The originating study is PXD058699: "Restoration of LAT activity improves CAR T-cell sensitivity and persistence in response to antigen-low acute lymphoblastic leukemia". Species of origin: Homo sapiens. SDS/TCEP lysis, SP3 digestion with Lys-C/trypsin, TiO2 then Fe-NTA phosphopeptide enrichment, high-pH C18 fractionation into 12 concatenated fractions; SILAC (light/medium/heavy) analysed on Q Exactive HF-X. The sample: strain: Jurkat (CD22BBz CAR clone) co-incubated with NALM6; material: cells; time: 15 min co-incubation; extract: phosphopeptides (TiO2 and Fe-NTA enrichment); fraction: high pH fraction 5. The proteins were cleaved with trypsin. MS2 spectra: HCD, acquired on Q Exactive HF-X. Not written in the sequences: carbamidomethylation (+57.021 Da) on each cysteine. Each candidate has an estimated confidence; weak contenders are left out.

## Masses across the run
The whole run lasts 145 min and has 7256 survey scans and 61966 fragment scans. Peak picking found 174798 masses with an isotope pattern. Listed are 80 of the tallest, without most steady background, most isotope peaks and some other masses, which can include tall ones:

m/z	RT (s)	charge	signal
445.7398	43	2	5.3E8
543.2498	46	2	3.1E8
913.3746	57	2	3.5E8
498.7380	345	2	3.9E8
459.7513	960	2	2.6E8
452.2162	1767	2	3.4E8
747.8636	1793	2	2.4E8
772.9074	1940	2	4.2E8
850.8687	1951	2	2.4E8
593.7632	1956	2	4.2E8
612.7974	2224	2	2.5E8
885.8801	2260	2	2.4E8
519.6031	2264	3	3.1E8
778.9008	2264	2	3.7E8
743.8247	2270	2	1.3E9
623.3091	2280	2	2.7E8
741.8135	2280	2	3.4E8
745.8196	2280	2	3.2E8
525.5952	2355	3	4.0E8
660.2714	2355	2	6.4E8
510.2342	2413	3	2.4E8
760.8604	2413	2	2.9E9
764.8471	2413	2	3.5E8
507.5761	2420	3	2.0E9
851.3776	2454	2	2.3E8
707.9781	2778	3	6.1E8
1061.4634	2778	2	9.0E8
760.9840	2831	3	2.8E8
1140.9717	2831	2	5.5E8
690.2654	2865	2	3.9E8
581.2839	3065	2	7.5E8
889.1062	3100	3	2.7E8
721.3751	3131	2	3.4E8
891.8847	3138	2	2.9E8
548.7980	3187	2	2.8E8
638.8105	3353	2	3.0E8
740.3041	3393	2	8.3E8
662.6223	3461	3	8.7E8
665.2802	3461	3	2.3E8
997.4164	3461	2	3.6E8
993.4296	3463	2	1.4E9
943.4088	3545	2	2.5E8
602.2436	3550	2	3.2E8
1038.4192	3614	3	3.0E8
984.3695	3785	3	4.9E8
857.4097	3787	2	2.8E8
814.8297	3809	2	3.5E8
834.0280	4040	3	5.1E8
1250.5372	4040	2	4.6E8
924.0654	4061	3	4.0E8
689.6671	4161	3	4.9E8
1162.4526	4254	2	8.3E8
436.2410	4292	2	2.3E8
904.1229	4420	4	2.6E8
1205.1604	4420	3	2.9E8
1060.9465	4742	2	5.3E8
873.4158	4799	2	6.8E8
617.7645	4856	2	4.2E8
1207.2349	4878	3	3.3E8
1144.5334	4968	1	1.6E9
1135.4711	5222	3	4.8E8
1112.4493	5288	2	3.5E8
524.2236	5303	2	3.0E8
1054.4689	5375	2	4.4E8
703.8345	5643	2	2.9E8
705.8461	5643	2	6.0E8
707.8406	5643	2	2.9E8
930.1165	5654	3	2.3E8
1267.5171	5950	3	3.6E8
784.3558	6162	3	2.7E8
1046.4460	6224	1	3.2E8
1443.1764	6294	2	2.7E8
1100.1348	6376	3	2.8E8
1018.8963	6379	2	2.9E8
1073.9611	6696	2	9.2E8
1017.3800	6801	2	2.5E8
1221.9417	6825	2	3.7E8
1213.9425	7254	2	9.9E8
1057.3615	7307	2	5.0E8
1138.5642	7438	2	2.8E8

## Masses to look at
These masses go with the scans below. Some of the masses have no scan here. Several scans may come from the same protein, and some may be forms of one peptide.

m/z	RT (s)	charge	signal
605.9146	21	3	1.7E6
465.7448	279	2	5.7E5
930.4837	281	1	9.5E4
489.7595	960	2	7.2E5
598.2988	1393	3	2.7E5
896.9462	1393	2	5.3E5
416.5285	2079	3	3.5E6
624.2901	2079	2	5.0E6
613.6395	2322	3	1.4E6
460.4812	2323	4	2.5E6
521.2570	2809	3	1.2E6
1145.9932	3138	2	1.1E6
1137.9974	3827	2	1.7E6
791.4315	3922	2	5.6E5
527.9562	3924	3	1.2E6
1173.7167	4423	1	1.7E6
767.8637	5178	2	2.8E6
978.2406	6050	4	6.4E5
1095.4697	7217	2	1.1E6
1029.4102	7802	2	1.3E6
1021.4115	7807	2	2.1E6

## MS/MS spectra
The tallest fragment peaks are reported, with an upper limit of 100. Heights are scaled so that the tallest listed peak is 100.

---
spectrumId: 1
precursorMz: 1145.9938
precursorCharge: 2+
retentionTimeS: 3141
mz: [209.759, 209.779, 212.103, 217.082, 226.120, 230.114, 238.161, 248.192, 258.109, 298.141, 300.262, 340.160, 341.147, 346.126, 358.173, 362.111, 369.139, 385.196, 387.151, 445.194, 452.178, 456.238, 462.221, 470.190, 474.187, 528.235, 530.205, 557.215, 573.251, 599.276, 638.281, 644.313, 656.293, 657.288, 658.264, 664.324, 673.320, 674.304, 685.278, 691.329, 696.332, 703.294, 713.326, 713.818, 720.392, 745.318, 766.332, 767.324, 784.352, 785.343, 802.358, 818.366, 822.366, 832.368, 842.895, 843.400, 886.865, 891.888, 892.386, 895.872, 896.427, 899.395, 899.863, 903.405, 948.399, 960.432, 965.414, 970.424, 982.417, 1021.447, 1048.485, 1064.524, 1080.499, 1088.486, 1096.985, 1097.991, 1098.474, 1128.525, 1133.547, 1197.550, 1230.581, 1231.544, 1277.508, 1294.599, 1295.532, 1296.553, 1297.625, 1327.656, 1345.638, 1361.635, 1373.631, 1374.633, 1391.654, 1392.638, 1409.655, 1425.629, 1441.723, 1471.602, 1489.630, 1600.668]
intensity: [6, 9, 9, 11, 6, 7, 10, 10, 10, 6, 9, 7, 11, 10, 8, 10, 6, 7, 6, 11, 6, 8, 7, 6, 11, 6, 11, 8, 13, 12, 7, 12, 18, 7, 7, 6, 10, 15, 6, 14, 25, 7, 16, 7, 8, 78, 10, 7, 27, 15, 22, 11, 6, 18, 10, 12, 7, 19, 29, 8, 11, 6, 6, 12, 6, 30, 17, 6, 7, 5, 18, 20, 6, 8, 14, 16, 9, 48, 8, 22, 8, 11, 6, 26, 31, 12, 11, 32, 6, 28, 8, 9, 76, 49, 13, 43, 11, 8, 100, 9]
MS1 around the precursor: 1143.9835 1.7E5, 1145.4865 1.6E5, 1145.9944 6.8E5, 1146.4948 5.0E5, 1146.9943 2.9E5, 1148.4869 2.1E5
Call: VSEEQTQPPS(ph)PAGAGMSTAM(ox)GR(+6)
Chance of being right: 0.99
Other possibilities: none in contention
Annotated peaks:
1489.630: y15
745.318: y15++
1391.654: y15-H3PO4
1128.525: y12
1425.629: y15-CH4SO
1295.532: y13
960.432: y10
1361.635: b14-H3PO4
784.352: b7-H2O
1294.599: y14-H3PO4
696.332: y15-H3PO4++
1197.550: y13-H3PO4
802.358: b7
1064.524: y12-CH4SO
656.293: b6-H2O
832.368: y8
674.304: b6
573.251: b5
599.276: y13-H3PO4++
903.405: y9
644.313: y6
445.194: b4
217.082: int SE
530.205: int PPS(ph)PA
474.187: int SEEQ
362.111: int PPS(ph)
346.126: int SEE
238.161: y2
258.109: int EQ
1600.668: y16-NH3
212.103: int QT-H2O
358.173: int QTQ
456.238: y4
230.114: int QT
340.160: int QTQ-H2O
385.196: y3
298.141: b3-H2O
1277.508: y13-H2O
387.151: int EEQ
369.139: int EEQ-H2O
226.120: int QP

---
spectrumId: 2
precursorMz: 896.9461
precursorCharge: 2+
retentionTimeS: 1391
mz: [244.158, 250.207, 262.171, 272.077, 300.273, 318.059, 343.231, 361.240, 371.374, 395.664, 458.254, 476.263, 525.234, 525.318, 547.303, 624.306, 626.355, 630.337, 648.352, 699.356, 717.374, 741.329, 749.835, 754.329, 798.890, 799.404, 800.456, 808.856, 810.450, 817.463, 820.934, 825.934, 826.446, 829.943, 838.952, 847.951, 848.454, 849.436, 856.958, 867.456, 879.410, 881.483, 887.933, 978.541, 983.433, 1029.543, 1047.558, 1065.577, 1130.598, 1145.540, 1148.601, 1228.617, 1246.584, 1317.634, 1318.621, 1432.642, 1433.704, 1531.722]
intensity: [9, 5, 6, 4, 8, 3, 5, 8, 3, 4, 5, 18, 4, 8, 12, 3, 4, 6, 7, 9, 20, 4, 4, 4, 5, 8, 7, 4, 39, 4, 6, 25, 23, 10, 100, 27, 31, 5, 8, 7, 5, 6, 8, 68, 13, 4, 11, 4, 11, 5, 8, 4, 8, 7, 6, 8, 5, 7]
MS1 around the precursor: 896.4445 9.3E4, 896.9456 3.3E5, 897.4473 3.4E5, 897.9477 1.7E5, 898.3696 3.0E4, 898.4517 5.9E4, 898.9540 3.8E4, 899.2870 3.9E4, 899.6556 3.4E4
Call: K(+4)EVDATS(ph)PAPSTSSTVK(+4)
Chance of being right: 0.98
Other possibilities: none in contention
Annotated peaks:
978.541: y10
810.450: y8
848.454: parent-H3PO4++ iso1
847.951: parent-H3PO4++
717.374: b7-H3PO4
476.263: b4
983.433: b9
547.303: b5
1047.558: y11-H3PO4
244.158: b2-H2O
887.933: parent-H2O++
525.318: y5
361.240: b3
1432.642: y14
1148.601: y12-H3PO4
1246.584: y12
1531.722: y15
648.352: b6
1317.634: y13
262.171: b2
630.337: b6-H2O
881.483: y9
1145.540: y11
250.207: y2
458.254: b4-H2O
343.231: b3-H2O
626.355: y6

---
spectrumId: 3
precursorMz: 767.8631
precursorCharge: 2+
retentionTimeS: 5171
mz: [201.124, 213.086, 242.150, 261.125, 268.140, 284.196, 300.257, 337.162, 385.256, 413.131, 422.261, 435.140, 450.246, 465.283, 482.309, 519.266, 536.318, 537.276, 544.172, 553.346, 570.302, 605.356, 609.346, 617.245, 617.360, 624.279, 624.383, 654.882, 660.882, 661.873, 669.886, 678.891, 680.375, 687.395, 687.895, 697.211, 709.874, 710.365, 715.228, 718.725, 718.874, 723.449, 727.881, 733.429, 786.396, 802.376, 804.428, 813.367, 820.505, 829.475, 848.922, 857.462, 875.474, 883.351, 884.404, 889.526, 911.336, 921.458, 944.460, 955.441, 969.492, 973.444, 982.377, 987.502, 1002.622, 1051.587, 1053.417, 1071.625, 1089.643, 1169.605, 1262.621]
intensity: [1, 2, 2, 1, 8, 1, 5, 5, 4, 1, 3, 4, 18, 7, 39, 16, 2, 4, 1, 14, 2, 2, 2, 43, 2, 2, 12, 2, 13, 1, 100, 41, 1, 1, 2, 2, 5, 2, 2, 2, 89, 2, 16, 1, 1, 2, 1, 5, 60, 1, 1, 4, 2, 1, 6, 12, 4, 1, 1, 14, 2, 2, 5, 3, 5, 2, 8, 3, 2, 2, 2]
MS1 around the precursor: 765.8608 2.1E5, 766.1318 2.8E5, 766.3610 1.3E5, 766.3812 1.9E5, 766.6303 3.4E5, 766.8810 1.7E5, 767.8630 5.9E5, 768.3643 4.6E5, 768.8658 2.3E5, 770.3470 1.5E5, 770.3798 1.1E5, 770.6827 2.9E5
Call: (pyro)-QRS(ph)LS(ph)PVAAPPLR
Chance of being right: 0.99
Other possibilities: none in contention
Annotated peaks:
718.874: parent-H3PO4++
820.505: y8
617.245: b5-H3PO4
482.309: y4
450.246: b4-H3PO4
955.441: b9-H3PO4
553.346: y5
624.383: y6
889.526: y9-H3PO4
268.140: b2
1053.417: b9
465.283: y4-NH3
884.404: b8-H3PO4
337.162: b3-H3PO4
813.367: b7-H3PO4
982.377: b8
911.336: b7
435.140: b3
385.256: y3
987.502: y9
1169.605: y11-H3PO4
969.492: y9-H2O
723.449: y7
697.211: b5-H2O
1262.621: b12-H3PO4
242.150: int VAA
715.228: b5
536.318: y5-NH3
883.351: a7

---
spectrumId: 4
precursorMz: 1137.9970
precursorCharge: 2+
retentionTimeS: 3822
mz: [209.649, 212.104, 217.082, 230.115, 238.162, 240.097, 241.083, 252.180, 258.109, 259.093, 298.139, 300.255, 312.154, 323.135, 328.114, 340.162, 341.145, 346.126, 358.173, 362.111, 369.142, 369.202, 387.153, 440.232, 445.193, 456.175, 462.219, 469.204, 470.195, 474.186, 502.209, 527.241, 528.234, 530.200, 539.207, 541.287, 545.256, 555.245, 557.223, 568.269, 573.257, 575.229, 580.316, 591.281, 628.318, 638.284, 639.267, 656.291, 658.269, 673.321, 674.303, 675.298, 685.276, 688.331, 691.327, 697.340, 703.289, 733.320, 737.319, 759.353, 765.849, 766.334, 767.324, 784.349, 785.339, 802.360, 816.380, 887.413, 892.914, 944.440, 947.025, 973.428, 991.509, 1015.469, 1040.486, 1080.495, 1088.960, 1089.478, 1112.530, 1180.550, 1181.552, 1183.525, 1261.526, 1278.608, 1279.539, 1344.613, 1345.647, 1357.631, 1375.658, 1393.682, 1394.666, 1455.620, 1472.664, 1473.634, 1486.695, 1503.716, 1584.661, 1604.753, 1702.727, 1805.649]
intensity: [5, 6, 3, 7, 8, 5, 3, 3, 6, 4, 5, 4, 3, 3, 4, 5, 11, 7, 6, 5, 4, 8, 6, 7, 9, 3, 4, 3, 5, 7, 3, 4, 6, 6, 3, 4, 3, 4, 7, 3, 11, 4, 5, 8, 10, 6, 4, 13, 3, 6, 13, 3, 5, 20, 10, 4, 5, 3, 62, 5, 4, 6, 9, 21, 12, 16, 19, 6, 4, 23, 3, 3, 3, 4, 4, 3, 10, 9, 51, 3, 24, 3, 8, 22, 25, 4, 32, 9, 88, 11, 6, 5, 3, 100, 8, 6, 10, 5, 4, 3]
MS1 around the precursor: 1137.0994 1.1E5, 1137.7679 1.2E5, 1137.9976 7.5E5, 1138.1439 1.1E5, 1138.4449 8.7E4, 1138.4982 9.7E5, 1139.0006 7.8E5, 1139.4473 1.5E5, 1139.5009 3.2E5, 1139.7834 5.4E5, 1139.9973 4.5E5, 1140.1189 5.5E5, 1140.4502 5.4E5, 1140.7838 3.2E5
Compared with scan 1, the neutral mass is about 15.99 Da lighter. Shared peaks include that scan's b4, b5, b6, b7 and y2. Moved by the same mass: scan 1's y3 to 369.202, y6 to 628.318, y8 to 816.380, y9 to 887.413, y10 to 944.440.
Call: VSEEQTQPPS(ph)PAGAGMSTAMGR(+6)
Chance of being right: 0.99
Other possibilities: none in contention
Annotated peaks:
1473.634: y15
1375.658: y15-H3PO4
737.319: y15++
1112.530: y12
1279.539: y13
1181.552: y13-H3PO4
944.440: y10
1278.608: y14-H3PO4
784.349: b7-H2O
688.331: y15-H3PO4++
816.380: y8
802.360: b7
674.303: b6
656.291: b6-H2O
785.339: b7-NH3
573.257: b5
628.318: y6
1584.661: y16-NH3
445.193: b4
591.281: y13-H3PO4++
369.202: y3
238.162: y2
1261.526: y13-H2O
440.232: y4
346.126: int SEE
230.115: int QT
474.186: int SEEQ
887.413: y9
358.173: int QTQ
258.109: int EQ
387.153: int EEQ
1503.716: y16-H3PO4
212.104: int QT-H2O
530.200: int PPS(ph)PA
240.097: int EQ-H2O
298.139: b3-H2O
1455.620: y15-H2O
1604.753: y17-H3PO4
340.162: int QTQ-H2O
362.111: int PPS(ph)
759.353: y7
541.287: y5
1702.727: y17
555.245: b5-H2O
259.093: int EE
369.142: int EEQ-H2O
1015.469: y11
328.114: int SEE-H2O
241.083: int EE-H2O
217.082: int SE
545.256: a5

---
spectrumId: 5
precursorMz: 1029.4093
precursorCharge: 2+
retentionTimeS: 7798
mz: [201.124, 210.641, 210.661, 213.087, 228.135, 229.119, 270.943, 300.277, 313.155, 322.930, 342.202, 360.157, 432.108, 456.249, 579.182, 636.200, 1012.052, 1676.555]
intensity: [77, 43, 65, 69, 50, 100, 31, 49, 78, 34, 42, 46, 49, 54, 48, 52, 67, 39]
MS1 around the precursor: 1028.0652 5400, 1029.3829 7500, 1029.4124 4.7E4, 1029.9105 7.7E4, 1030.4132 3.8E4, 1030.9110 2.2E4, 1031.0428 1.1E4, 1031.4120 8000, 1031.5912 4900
Call: DILNPDSSM(ox)ETS(ph)PDFFF
Chance of being right: 0.70
Other possibilities: DILNPDSS(ph)M(ox)ETSPDFFF 0.10; DILNPDS(ph)SM(ox)ETSPDFFF 0.05; DILNPDSSM(ox)ET(ph)SPDFFF 0.05
These differ only in where the modification sits.
Annotated peaks (top candidate):
229.119: b2
313.155: y2
201.124: a2
456.249: b4
360.157: int PDF
342.202: b3

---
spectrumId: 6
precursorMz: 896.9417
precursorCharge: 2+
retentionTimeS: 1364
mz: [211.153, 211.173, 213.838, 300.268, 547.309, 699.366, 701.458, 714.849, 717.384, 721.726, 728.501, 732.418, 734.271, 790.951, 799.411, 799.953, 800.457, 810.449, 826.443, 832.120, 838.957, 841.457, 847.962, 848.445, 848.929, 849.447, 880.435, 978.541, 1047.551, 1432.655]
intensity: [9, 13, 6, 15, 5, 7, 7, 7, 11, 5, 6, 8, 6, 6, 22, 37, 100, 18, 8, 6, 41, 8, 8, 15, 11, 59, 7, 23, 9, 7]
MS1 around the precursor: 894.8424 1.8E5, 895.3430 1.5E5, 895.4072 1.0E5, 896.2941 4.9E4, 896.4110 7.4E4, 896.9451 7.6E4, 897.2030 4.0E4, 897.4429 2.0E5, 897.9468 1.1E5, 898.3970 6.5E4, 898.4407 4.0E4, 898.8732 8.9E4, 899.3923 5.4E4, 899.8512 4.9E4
Same precursor as scan 2 and at about the same time. Recurring here: scan 2's b5, y8, y10 and y14.
Call: K(+4)EVDATS(ph)PAPSTSSTVK(+4)
Chance of being right: 0.70
Other possibilities: K(+4)EVDAT(ph)SPAPSTSSTVK(+4) 0.05; another sequence or form 0.25
These differ only in where the modification sits.
Annotated peaks (top candidate):
978.541: y10
810.449: y8
717.384: b7-H3PO4
1047.551: y11-H3PO4
847.962: parent-H3PO4++
1432.655: y14
547.309: b5

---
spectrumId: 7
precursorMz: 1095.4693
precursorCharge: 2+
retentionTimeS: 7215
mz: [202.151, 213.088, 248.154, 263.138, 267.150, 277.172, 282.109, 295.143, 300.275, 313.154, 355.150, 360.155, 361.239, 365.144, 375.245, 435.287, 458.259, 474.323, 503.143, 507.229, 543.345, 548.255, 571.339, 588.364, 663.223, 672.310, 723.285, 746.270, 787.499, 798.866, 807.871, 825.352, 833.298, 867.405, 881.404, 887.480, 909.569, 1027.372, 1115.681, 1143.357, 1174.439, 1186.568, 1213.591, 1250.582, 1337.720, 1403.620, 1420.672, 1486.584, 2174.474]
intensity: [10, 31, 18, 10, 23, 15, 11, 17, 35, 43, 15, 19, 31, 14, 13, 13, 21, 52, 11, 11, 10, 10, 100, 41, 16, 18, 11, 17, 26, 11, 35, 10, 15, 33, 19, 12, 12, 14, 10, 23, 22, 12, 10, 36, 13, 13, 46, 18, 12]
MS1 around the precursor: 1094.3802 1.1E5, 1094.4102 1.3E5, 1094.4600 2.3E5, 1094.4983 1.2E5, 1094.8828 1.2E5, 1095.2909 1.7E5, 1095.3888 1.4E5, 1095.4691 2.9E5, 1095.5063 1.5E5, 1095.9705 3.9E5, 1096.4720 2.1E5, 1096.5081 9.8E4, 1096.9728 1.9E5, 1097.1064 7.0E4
Call: K(+4)DILNPDSSM(ox)ETS(ph)PDFFF
Chance of being right: 0.80
Other possibilities: K(+4)DILNPDSSM(ox)ET(ph)SPDFFF 0.05; another sequence or form 0.15
These differ only in where the modification sits.
Annotated peaks (top candidate):
571.339: b5-NH3
474.323: b4
1420.672: b13-H3PO4
313.154: y2
588.364: b5
1250.582: b11
361.239: b3
360.155: int PDF
672.310: y5
248.154: b2
295.143: y2-H2O
887.480: b8

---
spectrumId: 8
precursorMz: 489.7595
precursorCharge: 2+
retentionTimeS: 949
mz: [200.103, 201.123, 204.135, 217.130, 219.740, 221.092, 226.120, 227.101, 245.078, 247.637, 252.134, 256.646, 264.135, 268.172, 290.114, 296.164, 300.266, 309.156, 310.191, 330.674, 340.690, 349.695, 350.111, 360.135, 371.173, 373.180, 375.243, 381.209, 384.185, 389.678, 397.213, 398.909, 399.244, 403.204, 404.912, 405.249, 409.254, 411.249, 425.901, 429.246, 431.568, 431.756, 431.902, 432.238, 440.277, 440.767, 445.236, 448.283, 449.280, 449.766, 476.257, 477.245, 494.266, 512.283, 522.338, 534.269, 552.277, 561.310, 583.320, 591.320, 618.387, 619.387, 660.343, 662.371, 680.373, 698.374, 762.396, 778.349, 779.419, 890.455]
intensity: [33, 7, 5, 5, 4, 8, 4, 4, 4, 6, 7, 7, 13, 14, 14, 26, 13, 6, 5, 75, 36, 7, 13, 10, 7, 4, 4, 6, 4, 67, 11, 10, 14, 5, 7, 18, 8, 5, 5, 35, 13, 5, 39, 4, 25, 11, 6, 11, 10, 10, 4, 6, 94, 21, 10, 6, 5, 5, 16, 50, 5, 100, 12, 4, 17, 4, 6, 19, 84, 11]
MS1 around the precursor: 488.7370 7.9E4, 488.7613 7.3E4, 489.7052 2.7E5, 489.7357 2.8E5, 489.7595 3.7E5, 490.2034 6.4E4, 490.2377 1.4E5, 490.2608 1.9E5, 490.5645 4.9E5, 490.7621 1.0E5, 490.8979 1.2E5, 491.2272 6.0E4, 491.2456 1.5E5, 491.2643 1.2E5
Call: AQCPIVER(+6)
Chance of being right: 0.95
Other possibilities: none in contention
Annotated peaks:
619.387: y5
779.419: y6
200.103: b2
890.455: y7-NH3
522.338: y4
360.135: b3
409.254: y3
371.173: int CPI
445.236: y7-H2O++
381.209: y6-H2O++
762.396: y6-NH3

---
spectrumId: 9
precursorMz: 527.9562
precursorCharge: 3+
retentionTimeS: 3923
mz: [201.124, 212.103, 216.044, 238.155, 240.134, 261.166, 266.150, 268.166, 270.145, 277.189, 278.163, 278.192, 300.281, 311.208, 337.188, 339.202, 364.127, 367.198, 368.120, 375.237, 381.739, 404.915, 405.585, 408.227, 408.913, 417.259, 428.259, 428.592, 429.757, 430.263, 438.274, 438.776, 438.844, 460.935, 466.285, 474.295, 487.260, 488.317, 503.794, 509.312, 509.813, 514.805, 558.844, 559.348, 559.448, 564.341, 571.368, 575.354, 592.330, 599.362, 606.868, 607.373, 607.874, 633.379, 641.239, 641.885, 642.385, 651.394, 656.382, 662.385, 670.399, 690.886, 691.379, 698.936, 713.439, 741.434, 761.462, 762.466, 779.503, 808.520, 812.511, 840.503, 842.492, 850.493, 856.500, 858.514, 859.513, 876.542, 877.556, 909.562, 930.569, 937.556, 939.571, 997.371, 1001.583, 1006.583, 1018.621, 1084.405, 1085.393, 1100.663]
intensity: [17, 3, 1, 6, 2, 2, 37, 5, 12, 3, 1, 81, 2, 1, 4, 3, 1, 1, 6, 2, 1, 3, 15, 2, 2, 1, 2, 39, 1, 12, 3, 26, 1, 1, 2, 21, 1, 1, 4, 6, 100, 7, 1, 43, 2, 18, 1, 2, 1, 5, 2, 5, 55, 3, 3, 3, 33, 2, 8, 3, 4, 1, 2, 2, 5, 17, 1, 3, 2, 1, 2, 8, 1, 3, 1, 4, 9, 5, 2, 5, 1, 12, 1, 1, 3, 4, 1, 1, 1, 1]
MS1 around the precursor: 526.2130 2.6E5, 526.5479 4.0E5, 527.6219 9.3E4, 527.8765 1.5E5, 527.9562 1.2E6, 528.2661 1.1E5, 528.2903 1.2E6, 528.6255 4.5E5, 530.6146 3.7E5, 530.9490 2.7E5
Call: SLS(ph)PVAAPPLR(+6)EPR(+6)
Chance of being right: 0.99
Other possibilities: none in contention
Annotated peaks:
509.813: y9++
278.192: y2
607.874: y11++
559.348: y10++
266.150: int APP
642.385: y12-H3PO4++
438.776: y7++
474.295: y8++
201.124: b2
405.585: y11+++
430.263: y7-NH3++
270.145: b3-H3PO4
859.513: y7-NH3
368.120: b3
876.542: y7
268.166: int PVA
599.362: y11-NH3++
337.188: int AAPP
762.466: y6-NH3
339.202: int PVAA
240.134: int AAP
261.166: y2-NH3
691.379: y12++
364.127: int S(ph)PV
1018.621: y9
367.198: b4-H3PO4
1100.663: y10-NH3
381.739: y6-NH3++

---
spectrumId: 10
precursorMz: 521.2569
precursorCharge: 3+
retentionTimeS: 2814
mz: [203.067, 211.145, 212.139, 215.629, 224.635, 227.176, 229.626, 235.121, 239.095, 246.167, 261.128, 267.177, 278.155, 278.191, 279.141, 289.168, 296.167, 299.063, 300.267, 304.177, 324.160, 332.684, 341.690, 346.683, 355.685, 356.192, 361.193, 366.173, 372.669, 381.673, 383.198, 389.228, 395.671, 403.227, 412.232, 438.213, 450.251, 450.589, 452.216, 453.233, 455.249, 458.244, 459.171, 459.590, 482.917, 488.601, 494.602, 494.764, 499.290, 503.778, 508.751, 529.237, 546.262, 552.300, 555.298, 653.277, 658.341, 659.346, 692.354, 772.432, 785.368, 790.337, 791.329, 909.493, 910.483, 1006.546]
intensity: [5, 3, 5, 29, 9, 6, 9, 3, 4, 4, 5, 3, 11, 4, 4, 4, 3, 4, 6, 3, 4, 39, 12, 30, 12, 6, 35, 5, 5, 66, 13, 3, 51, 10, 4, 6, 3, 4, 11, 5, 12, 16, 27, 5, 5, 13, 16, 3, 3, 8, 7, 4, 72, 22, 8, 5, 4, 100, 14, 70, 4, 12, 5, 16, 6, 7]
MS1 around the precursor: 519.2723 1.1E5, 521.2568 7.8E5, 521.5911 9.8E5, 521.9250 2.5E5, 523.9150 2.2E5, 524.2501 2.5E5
Call: DR(+6)T(ph)PPHLLYSDR(+6)
Chance of being right: 0.99
Other possibilities: none in contention
Annotated peaks:
659.346: y5
546.262: y4
772.432: y6
395.671: b6++
361.193: b3-H3PO4
346.683: b6-H3PO4++
459.171: b3
552.300: y9++
458.244: b4-H3PO4
909.493: y7
692.354: b6-H3PO4
383.198: y3
488.601: parent-H3PO4+++
790.337: b6
455.249: y7++
452.216: b7++
278.155: b2
403.227: b7-H3PO4++
229.626: b4-H3PO4++
555.298: b5-H3PO4
503.778: y8++
508.751: b8++
1006.546: y8
227.176: int LL
261.128: b2-NH3
482.917: y11+++
653.277: b5
366.173: y3-NH3
203.067: int SD
529.237: y4-NH3
279.141: y2-NH3
235.121: int PH
494.764: y8-H2O++
296.167: y2

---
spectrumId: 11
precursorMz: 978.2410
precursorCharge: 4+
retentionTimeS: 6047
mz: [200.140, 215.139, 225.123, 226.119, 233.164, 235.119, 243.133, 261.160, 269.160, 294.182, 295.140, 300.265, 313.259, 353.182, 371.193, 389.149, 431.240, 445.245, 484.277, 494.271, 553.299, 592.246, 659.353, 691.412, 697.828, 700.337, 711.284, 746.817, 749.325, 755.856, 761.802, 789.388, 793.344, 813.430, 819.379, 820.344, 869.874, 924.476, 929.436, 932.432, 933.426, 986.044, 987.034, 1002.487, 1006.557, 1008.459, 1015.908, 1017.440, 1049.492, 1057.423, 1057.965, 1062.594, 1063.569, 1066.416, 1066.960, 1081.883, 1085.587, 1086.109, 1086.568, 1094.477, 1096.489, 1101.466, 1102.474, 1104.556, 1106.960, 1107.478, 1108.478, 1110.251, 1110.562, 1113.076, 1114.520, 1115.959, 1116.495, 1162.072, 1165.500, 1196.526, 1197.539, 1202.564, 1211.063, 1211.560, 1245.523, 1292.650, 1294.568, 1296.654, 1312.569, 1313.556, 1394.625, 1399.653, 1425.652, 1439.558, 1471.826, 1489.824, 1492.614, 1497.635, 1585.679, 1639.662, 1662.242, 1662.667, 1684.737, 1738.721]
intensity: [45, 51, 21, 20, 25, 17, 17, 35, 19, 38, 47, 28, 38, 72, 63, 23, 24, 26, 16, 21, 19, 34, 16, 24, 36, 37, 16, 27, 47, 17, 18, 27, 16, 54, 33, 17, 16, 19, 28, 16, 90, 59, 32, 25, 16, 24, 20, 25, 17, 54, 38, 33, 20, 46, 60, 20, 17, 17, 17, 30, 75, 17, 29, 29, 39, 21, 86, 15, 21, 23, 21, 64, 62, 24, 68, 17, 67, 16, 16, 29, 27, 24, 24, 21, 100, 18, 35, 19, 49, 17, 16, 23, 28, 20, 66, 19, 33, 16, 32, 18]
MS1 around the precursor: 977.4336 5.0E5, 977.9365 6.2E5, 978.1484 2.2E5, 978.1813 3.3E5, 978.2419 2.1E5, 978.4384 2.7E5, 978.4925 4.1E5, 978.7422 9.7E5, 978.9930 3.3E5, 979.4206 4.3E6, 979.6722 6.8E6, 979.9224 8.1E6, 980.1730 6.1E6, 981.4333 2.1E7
Call: EIQISPSPK(+4)PHASLPPLPLYDQPPSS(ph)PYPS(ph)PDK(+4)R(+6)
Chance of being right: 0.45
Other possibilities: EIQISPSPK(+4)PHASLPPLPLYDQPPS(ph)SPYPS(ph)PDK(+4)R(+6) 0.15; another sequence or form 0.40
These differ only in where the modification sits.
Annotated peaks (top candidate):
353.182: b3-H2O
371.193: b3
215.139: a2
749.325: y12++
313.259: y2
700.337: y12-H3PO4++
1211.560: y20++ iso1
789.388: y6
691.412: y6-H3PO4
1162.072: y20-H3PO4++
1489.824: b14
225.123: b2-H2O
1497.635: y12
1399.653: y12-H3PO4
553.299: b5-H2O
1049.492: y8
243.133: b2
1471.826: b14-H2O
484.277: b4
1202.564: y20-NH3++
1211.063: y20++

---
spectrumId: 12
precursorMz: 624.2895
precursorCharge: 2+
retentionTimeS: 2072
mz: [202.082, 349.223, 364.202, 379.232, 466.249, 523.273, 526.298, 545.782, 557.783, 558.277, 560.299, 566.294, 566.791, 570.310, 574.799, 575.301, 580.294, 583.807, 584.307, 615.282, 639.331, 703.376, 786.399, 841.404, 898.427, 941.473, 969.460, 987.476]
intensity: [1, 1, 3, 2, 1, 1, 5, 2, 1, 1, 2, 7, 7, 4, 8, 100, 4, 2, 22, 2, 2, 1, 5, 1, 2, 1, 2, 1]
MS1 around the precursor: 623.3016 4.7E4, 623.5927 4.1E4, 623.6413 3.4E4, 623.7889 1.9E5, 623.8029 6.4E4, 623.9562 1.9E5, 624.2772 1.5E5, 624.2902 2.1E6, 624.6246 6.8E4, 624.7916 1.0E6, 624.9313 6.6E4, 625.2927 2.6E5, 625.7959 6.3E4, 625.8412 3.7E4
Call: SNR(+6)FS(ph)GGFGAR(+6)
Chance of being right: 0.99
Other possibilities: none in contention
Annotated peaks:
575.301: parent-H3PO4++
786.399: y8-H3PO4
570.310: y6
580.294: b5-H3PO4
364.202: b3
639.331: y7-H3PO4
898.427: b9-H3PO4
969.460: b10-H3PO4
615.282: parent-H2O++
202.082: b2
841.404: b8-H3PO4

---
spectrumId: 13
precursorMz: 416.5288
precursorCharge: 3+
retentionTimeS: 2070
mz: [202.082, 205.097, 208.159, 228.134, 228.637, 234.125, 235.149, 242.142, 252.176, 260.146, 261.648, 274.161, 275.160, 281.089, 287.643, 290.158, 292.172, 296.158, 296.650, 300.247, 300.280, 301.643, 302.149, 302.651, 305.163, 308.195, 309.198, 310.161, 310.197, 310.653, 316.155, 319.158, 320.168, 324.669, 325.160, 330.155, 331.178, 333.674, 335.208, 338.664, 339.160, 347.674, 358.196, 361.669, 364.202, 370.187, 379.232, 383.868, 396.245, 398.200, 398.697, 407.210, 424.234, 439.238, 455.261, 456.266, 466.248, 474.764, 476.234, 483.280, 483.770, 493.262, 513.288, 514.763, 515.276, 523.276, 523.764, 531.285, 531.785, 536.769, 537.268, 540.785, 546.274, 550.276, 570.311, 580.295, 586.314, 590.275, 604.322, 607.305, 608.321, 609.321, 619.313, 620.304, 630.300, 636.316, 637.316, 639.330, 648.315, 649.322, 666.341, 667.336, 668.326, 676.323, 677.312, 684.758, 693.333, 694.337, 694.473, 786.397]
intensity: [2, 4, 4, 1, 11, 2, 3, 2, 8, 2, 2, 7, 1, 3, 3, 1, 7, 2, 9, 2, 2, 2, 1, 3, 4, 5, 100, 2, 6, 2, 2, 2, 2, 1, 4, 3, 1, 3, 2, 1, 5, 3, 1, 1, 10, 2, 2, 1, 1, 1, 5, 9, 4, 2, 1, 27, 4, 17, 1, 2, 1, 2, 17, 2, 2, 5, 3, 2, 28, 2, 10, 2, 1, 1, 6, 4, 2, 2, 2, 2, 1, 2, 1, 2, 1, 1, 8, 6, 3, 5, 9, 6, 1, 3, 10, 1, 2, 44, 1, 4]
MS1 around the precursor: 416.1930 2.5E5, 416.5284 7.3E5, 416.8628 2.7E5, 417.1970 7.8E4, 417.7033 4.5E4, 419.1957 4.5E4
The same neutral mass as scan 12, in a different charge state and at about the same time. Shared peaks include scan 12's b2, b3 and y6.
Call: SNR(+6)FS(ph)GGFGAR(+6)
Chance of being right: 0.99
Other possibilities: none in contention
Annotated peaks:
309.198: y3
694.337: b7-H3PO4
531.785: y10-H3PO4++
456.266: y4
513.288: y5
474.764: y9-H3PO4++
228.637: y4++
364.202: b3
252.176: y2
637.316: b6-H3PO4
292.172: y3-NH3
310.197: int R(+6)F
570.311: y6
639.330: y7-H3PO4
580.295: b5-H3PO4
205.097: int GF
786.397: y8-H3PO4
235.149: y2-NH3
347.674: b7-H3PO4++
493.262: b4-H2O
439.238: y4-NH3
319.158: b6-H3PO4++
202.082: b2
320.168: y7-H3PO4++
383.868: parent-H3PO4+++

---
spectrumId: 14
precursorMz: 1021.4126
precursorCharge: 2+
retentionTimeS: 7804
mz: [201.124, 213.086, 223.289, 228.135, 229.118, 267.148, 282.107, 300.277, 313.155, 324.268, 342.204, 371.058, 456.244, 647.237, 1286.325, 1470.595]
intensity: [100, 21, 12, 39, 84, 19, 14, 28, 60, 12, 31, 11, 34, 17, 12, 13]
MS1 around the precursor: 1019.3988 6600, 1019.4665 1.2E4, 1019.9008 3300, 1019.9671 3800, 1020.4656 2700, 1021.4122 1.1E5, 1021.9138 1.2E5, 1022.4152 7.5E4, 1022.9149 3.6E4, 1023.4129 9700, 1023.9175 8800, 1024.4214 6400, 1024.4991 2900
Call: DILNPDSSMETS(ph)PDFFF
Chance of being right: 0.70
Other possibilities: DILNPDSS(ph)METSPDFFF 0.05; DILNPDSSMET(ph)SPDFFF 0.05; DILNPDS(ph)SMETSPDFFF 0.05
These differ only in where the modification sits.
Annotated peaks (top candidate):
201.124: a2
229.118: b2
313.155: y2
228.135: int LN
456.244: b4
342.204: b3
213.086: int PD
647.237: int PDSSME

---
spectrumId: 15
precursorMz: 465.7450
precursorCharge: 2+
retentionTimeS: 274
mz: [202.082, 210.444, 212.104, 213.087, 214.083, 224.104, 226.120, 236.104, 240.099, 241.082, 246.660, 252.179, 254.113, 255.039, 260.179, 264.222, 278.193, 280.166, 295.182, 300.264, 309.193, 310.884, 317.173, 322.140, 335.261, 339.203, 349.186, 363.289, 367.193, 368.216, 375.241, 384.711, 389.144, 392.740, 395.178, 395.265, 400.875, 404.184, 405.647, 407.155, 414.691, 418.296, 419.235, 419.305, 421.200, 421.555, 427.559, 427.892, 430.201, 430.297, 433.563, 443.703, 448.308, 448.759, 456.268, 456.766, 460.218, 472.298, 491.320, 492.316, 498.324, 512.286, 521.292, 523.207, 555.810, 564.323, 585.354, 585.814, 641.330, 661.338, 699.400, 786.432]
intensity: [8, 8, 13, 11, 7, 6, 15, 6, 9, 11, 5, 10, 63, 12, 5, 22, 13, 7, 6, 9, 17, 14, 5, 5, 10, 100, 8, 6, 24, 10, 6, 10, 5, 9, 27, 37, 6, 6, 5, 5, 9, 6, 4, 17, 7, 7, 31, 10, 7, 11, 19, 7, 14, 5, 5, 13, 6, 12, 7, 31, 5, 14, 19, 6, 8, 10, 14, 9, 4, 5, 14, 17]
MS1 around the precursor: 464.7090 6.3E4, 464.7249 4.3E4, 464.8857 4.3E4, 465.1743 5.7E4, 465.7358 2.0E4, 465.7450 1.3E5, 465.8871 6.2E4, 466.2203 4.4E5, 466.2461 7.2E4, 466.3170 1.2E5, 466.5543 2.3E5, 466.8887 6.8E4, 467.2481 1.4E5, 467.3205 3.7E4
Call: GSSNSYAIK(+4)
Chance of being right: 0.90
Other possibilities: none in contention
Annotated peaks:
264.222: y2
786.432: y7
699.400: y6
585.354: y5
384.711: y7-H2O++
335.261: y3
214.083: b3-H2O
498.324: y4

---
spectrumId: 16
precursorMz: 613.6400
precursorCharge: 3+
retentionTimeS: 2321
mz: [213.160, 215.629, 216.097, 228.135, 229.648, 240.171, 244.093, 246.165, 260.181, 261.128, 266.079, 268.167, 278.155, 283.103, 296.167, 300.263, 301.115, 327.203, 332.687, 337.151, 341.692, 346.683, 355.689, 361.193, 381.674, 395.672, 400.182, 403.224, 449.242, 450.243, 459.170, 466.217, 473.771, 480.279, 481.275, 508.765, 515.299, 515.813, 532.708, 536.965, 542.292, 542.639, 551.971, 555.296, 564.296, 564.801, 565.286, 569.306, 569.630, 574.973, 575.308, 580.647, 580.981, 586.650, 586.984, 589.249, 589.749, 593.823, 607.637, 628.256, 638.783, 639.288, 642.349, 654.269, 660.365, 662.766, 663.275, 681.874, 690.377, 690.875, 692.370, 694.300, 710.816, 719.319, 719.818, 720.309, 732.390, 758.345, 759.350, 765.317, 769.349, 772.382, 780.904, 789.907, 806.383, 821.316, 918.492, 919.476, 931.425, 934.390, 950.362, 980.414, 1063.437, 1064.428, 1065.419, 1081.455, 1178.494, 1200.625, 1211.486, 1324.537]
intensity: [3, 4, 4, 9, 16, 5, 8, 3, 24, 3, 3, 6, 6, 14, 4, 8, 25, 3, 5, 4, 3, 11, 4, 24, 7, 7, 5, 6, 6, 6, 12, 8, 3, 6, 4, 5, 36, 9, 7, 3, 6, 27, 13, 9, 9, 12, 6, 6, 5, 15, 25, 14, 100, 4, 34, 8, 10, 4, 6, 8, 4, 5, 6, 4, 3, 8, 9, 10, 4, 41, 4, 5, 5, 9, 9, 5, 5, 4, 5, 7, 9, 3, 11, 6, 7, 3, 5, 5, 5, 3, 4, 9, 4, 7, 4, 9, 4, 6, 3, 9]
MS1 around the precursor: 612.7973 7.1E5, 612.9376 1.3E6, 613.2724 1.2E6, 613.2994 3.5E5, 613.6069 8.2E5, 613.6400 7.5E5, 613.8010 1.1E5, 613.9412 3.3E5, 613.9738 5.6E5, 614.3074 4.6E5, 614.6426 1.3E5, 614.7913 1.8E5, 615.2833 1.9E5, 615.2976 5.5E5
Relative to scan 10, the neutral mass is about 277.15 Da heavier. The peaks in common include scan 10's b2, b3, b6++ and y2. Moved by the same mass, divided by the ion's charge: that scan's y7++ to 593.823 (y9++ here), y8++ to 642.349 (y10++ here), y9++ to 690.875 (y11++ here).
Call: DR(+6)T(ph)PPHLLYSDR(+6)DR(+6)
Chance of being right: 0.99
Other possibilities: none in contention
Annotated peaks:
580.981: parent-H3PO4+++
690.875: y11++
361.193: b3-H3PO4
229.648: y3++
459.170: b3
346.683: b6-H3PO4++
780.904: b13-H3PO4++
681.874: y11-H2O++
555.296: b5-H3PO4
806.383: y6-NH3
395.672: b6++
403.224: b7-H3PO4++
607.637: parent-H2O+++
642.349: y10++
278.155: b2
732.390: y12-H3PO4++
918.492: y7-H2O
919.476: y7-NH3
593.823: y9++
296.167: y2
772.382: b12++
261.128: b2-NH3

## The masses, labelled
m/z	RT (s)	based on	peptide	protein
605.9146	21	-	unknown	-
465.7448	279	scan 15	GSSNSYAIK(+4)	RPS5
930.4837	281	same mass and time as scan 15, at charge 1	GSSNSYAIK(+4)	RPS5
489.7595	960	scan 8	AQCPIVER(+6)	RPS5
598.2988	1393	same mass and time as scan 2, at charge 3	K(+4)EVDATS(ph)PAPSTSSTVK(+4)	IFI16
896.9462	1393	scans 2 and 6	K(+4)EVDATS(ph)PAPSTSSTVK(+4)	IFI16
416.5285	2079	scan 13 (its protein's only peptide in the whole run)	SNR(+6)FS(ph)GGFGAR(+6)	DDX3Y (rests on one peptide)
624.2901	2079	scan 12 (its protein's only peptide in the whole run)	SNR(+6)FS(ph)GGFGAR(+6)	DDX3Y (rests on one peptide)
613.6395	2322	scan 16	DR(+6)T(ph)PPHLLYSDR(+6)DR(+6)	RBM15B
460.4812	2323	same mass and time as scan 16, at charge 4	DR(+6)T(ph)PPHLLYSDR(+6)DR(+6)	RBM15B
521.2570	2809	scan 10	DR(+6)T(ph)PPHLLYSDR(+6)	RBM15B
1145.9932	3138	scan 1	VSEEQTQPPS(ph)PAGAGMSTAM(ox)GR(+6)	IFI16
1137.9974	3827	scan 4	VSEEQTQPPS(ph)PAGAGMSTAMGR(+6)	IFI16
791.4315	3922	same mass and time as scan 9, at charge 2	SLS(ph)PVAAPPLR(+6)EPR(+6)	RBM15B
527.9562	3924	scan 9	SLS(ph)PVAAPPLR(+6)EPR(+6)	RBM15B
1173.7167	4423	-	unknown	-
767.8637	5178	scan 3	(pyro)-QRS(ph)LS(ph)PVAAPPLR	RBM15B
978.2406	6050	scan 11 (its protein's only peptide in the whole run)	EIQISPSPK(+4)PHASLPPLPLYDQPPSS(ph)PYPS(ph)PDK(+4)R(+6) (only a guess)	FCHSD2, if the peptide is right (rests on one peptide)
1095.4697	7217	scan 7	K(+4)DILNPDSSM(ox)ETS(ph)PDFFF (site uncertain)	IFI16
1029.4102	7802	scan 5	DILNPDSSM(ox)ETS(ph)PDFFF (site uncertain)	IFI16
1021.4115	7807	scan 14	DILNPDSSMETS(ph)PDFFF (site uncertain)	IFI16

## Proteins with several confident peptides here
- Scans 1, 2, 4, 5, 7 and 14: 4 peptides of Gamma-interferon-inducible protein 16 (IFI16, Q16666). These scans cover residues 100-116, 144-165 and 768-785 of its 785 residues. Scan 6 may belong here too.
- Scans 3, 9, 10 and 16: 4 peptides of Putative RNA-binding protein 15B (RBM15B, Q8NDT2). These scans cover residues 263-278 and 530-543 of its 890 residues.
- Scans 8 and 15: 2 peptides of Small ribosomal subunit protein uS7 (RPS5, P46782). These scans cover residues 64-71 and 183-191 of its 204 residues.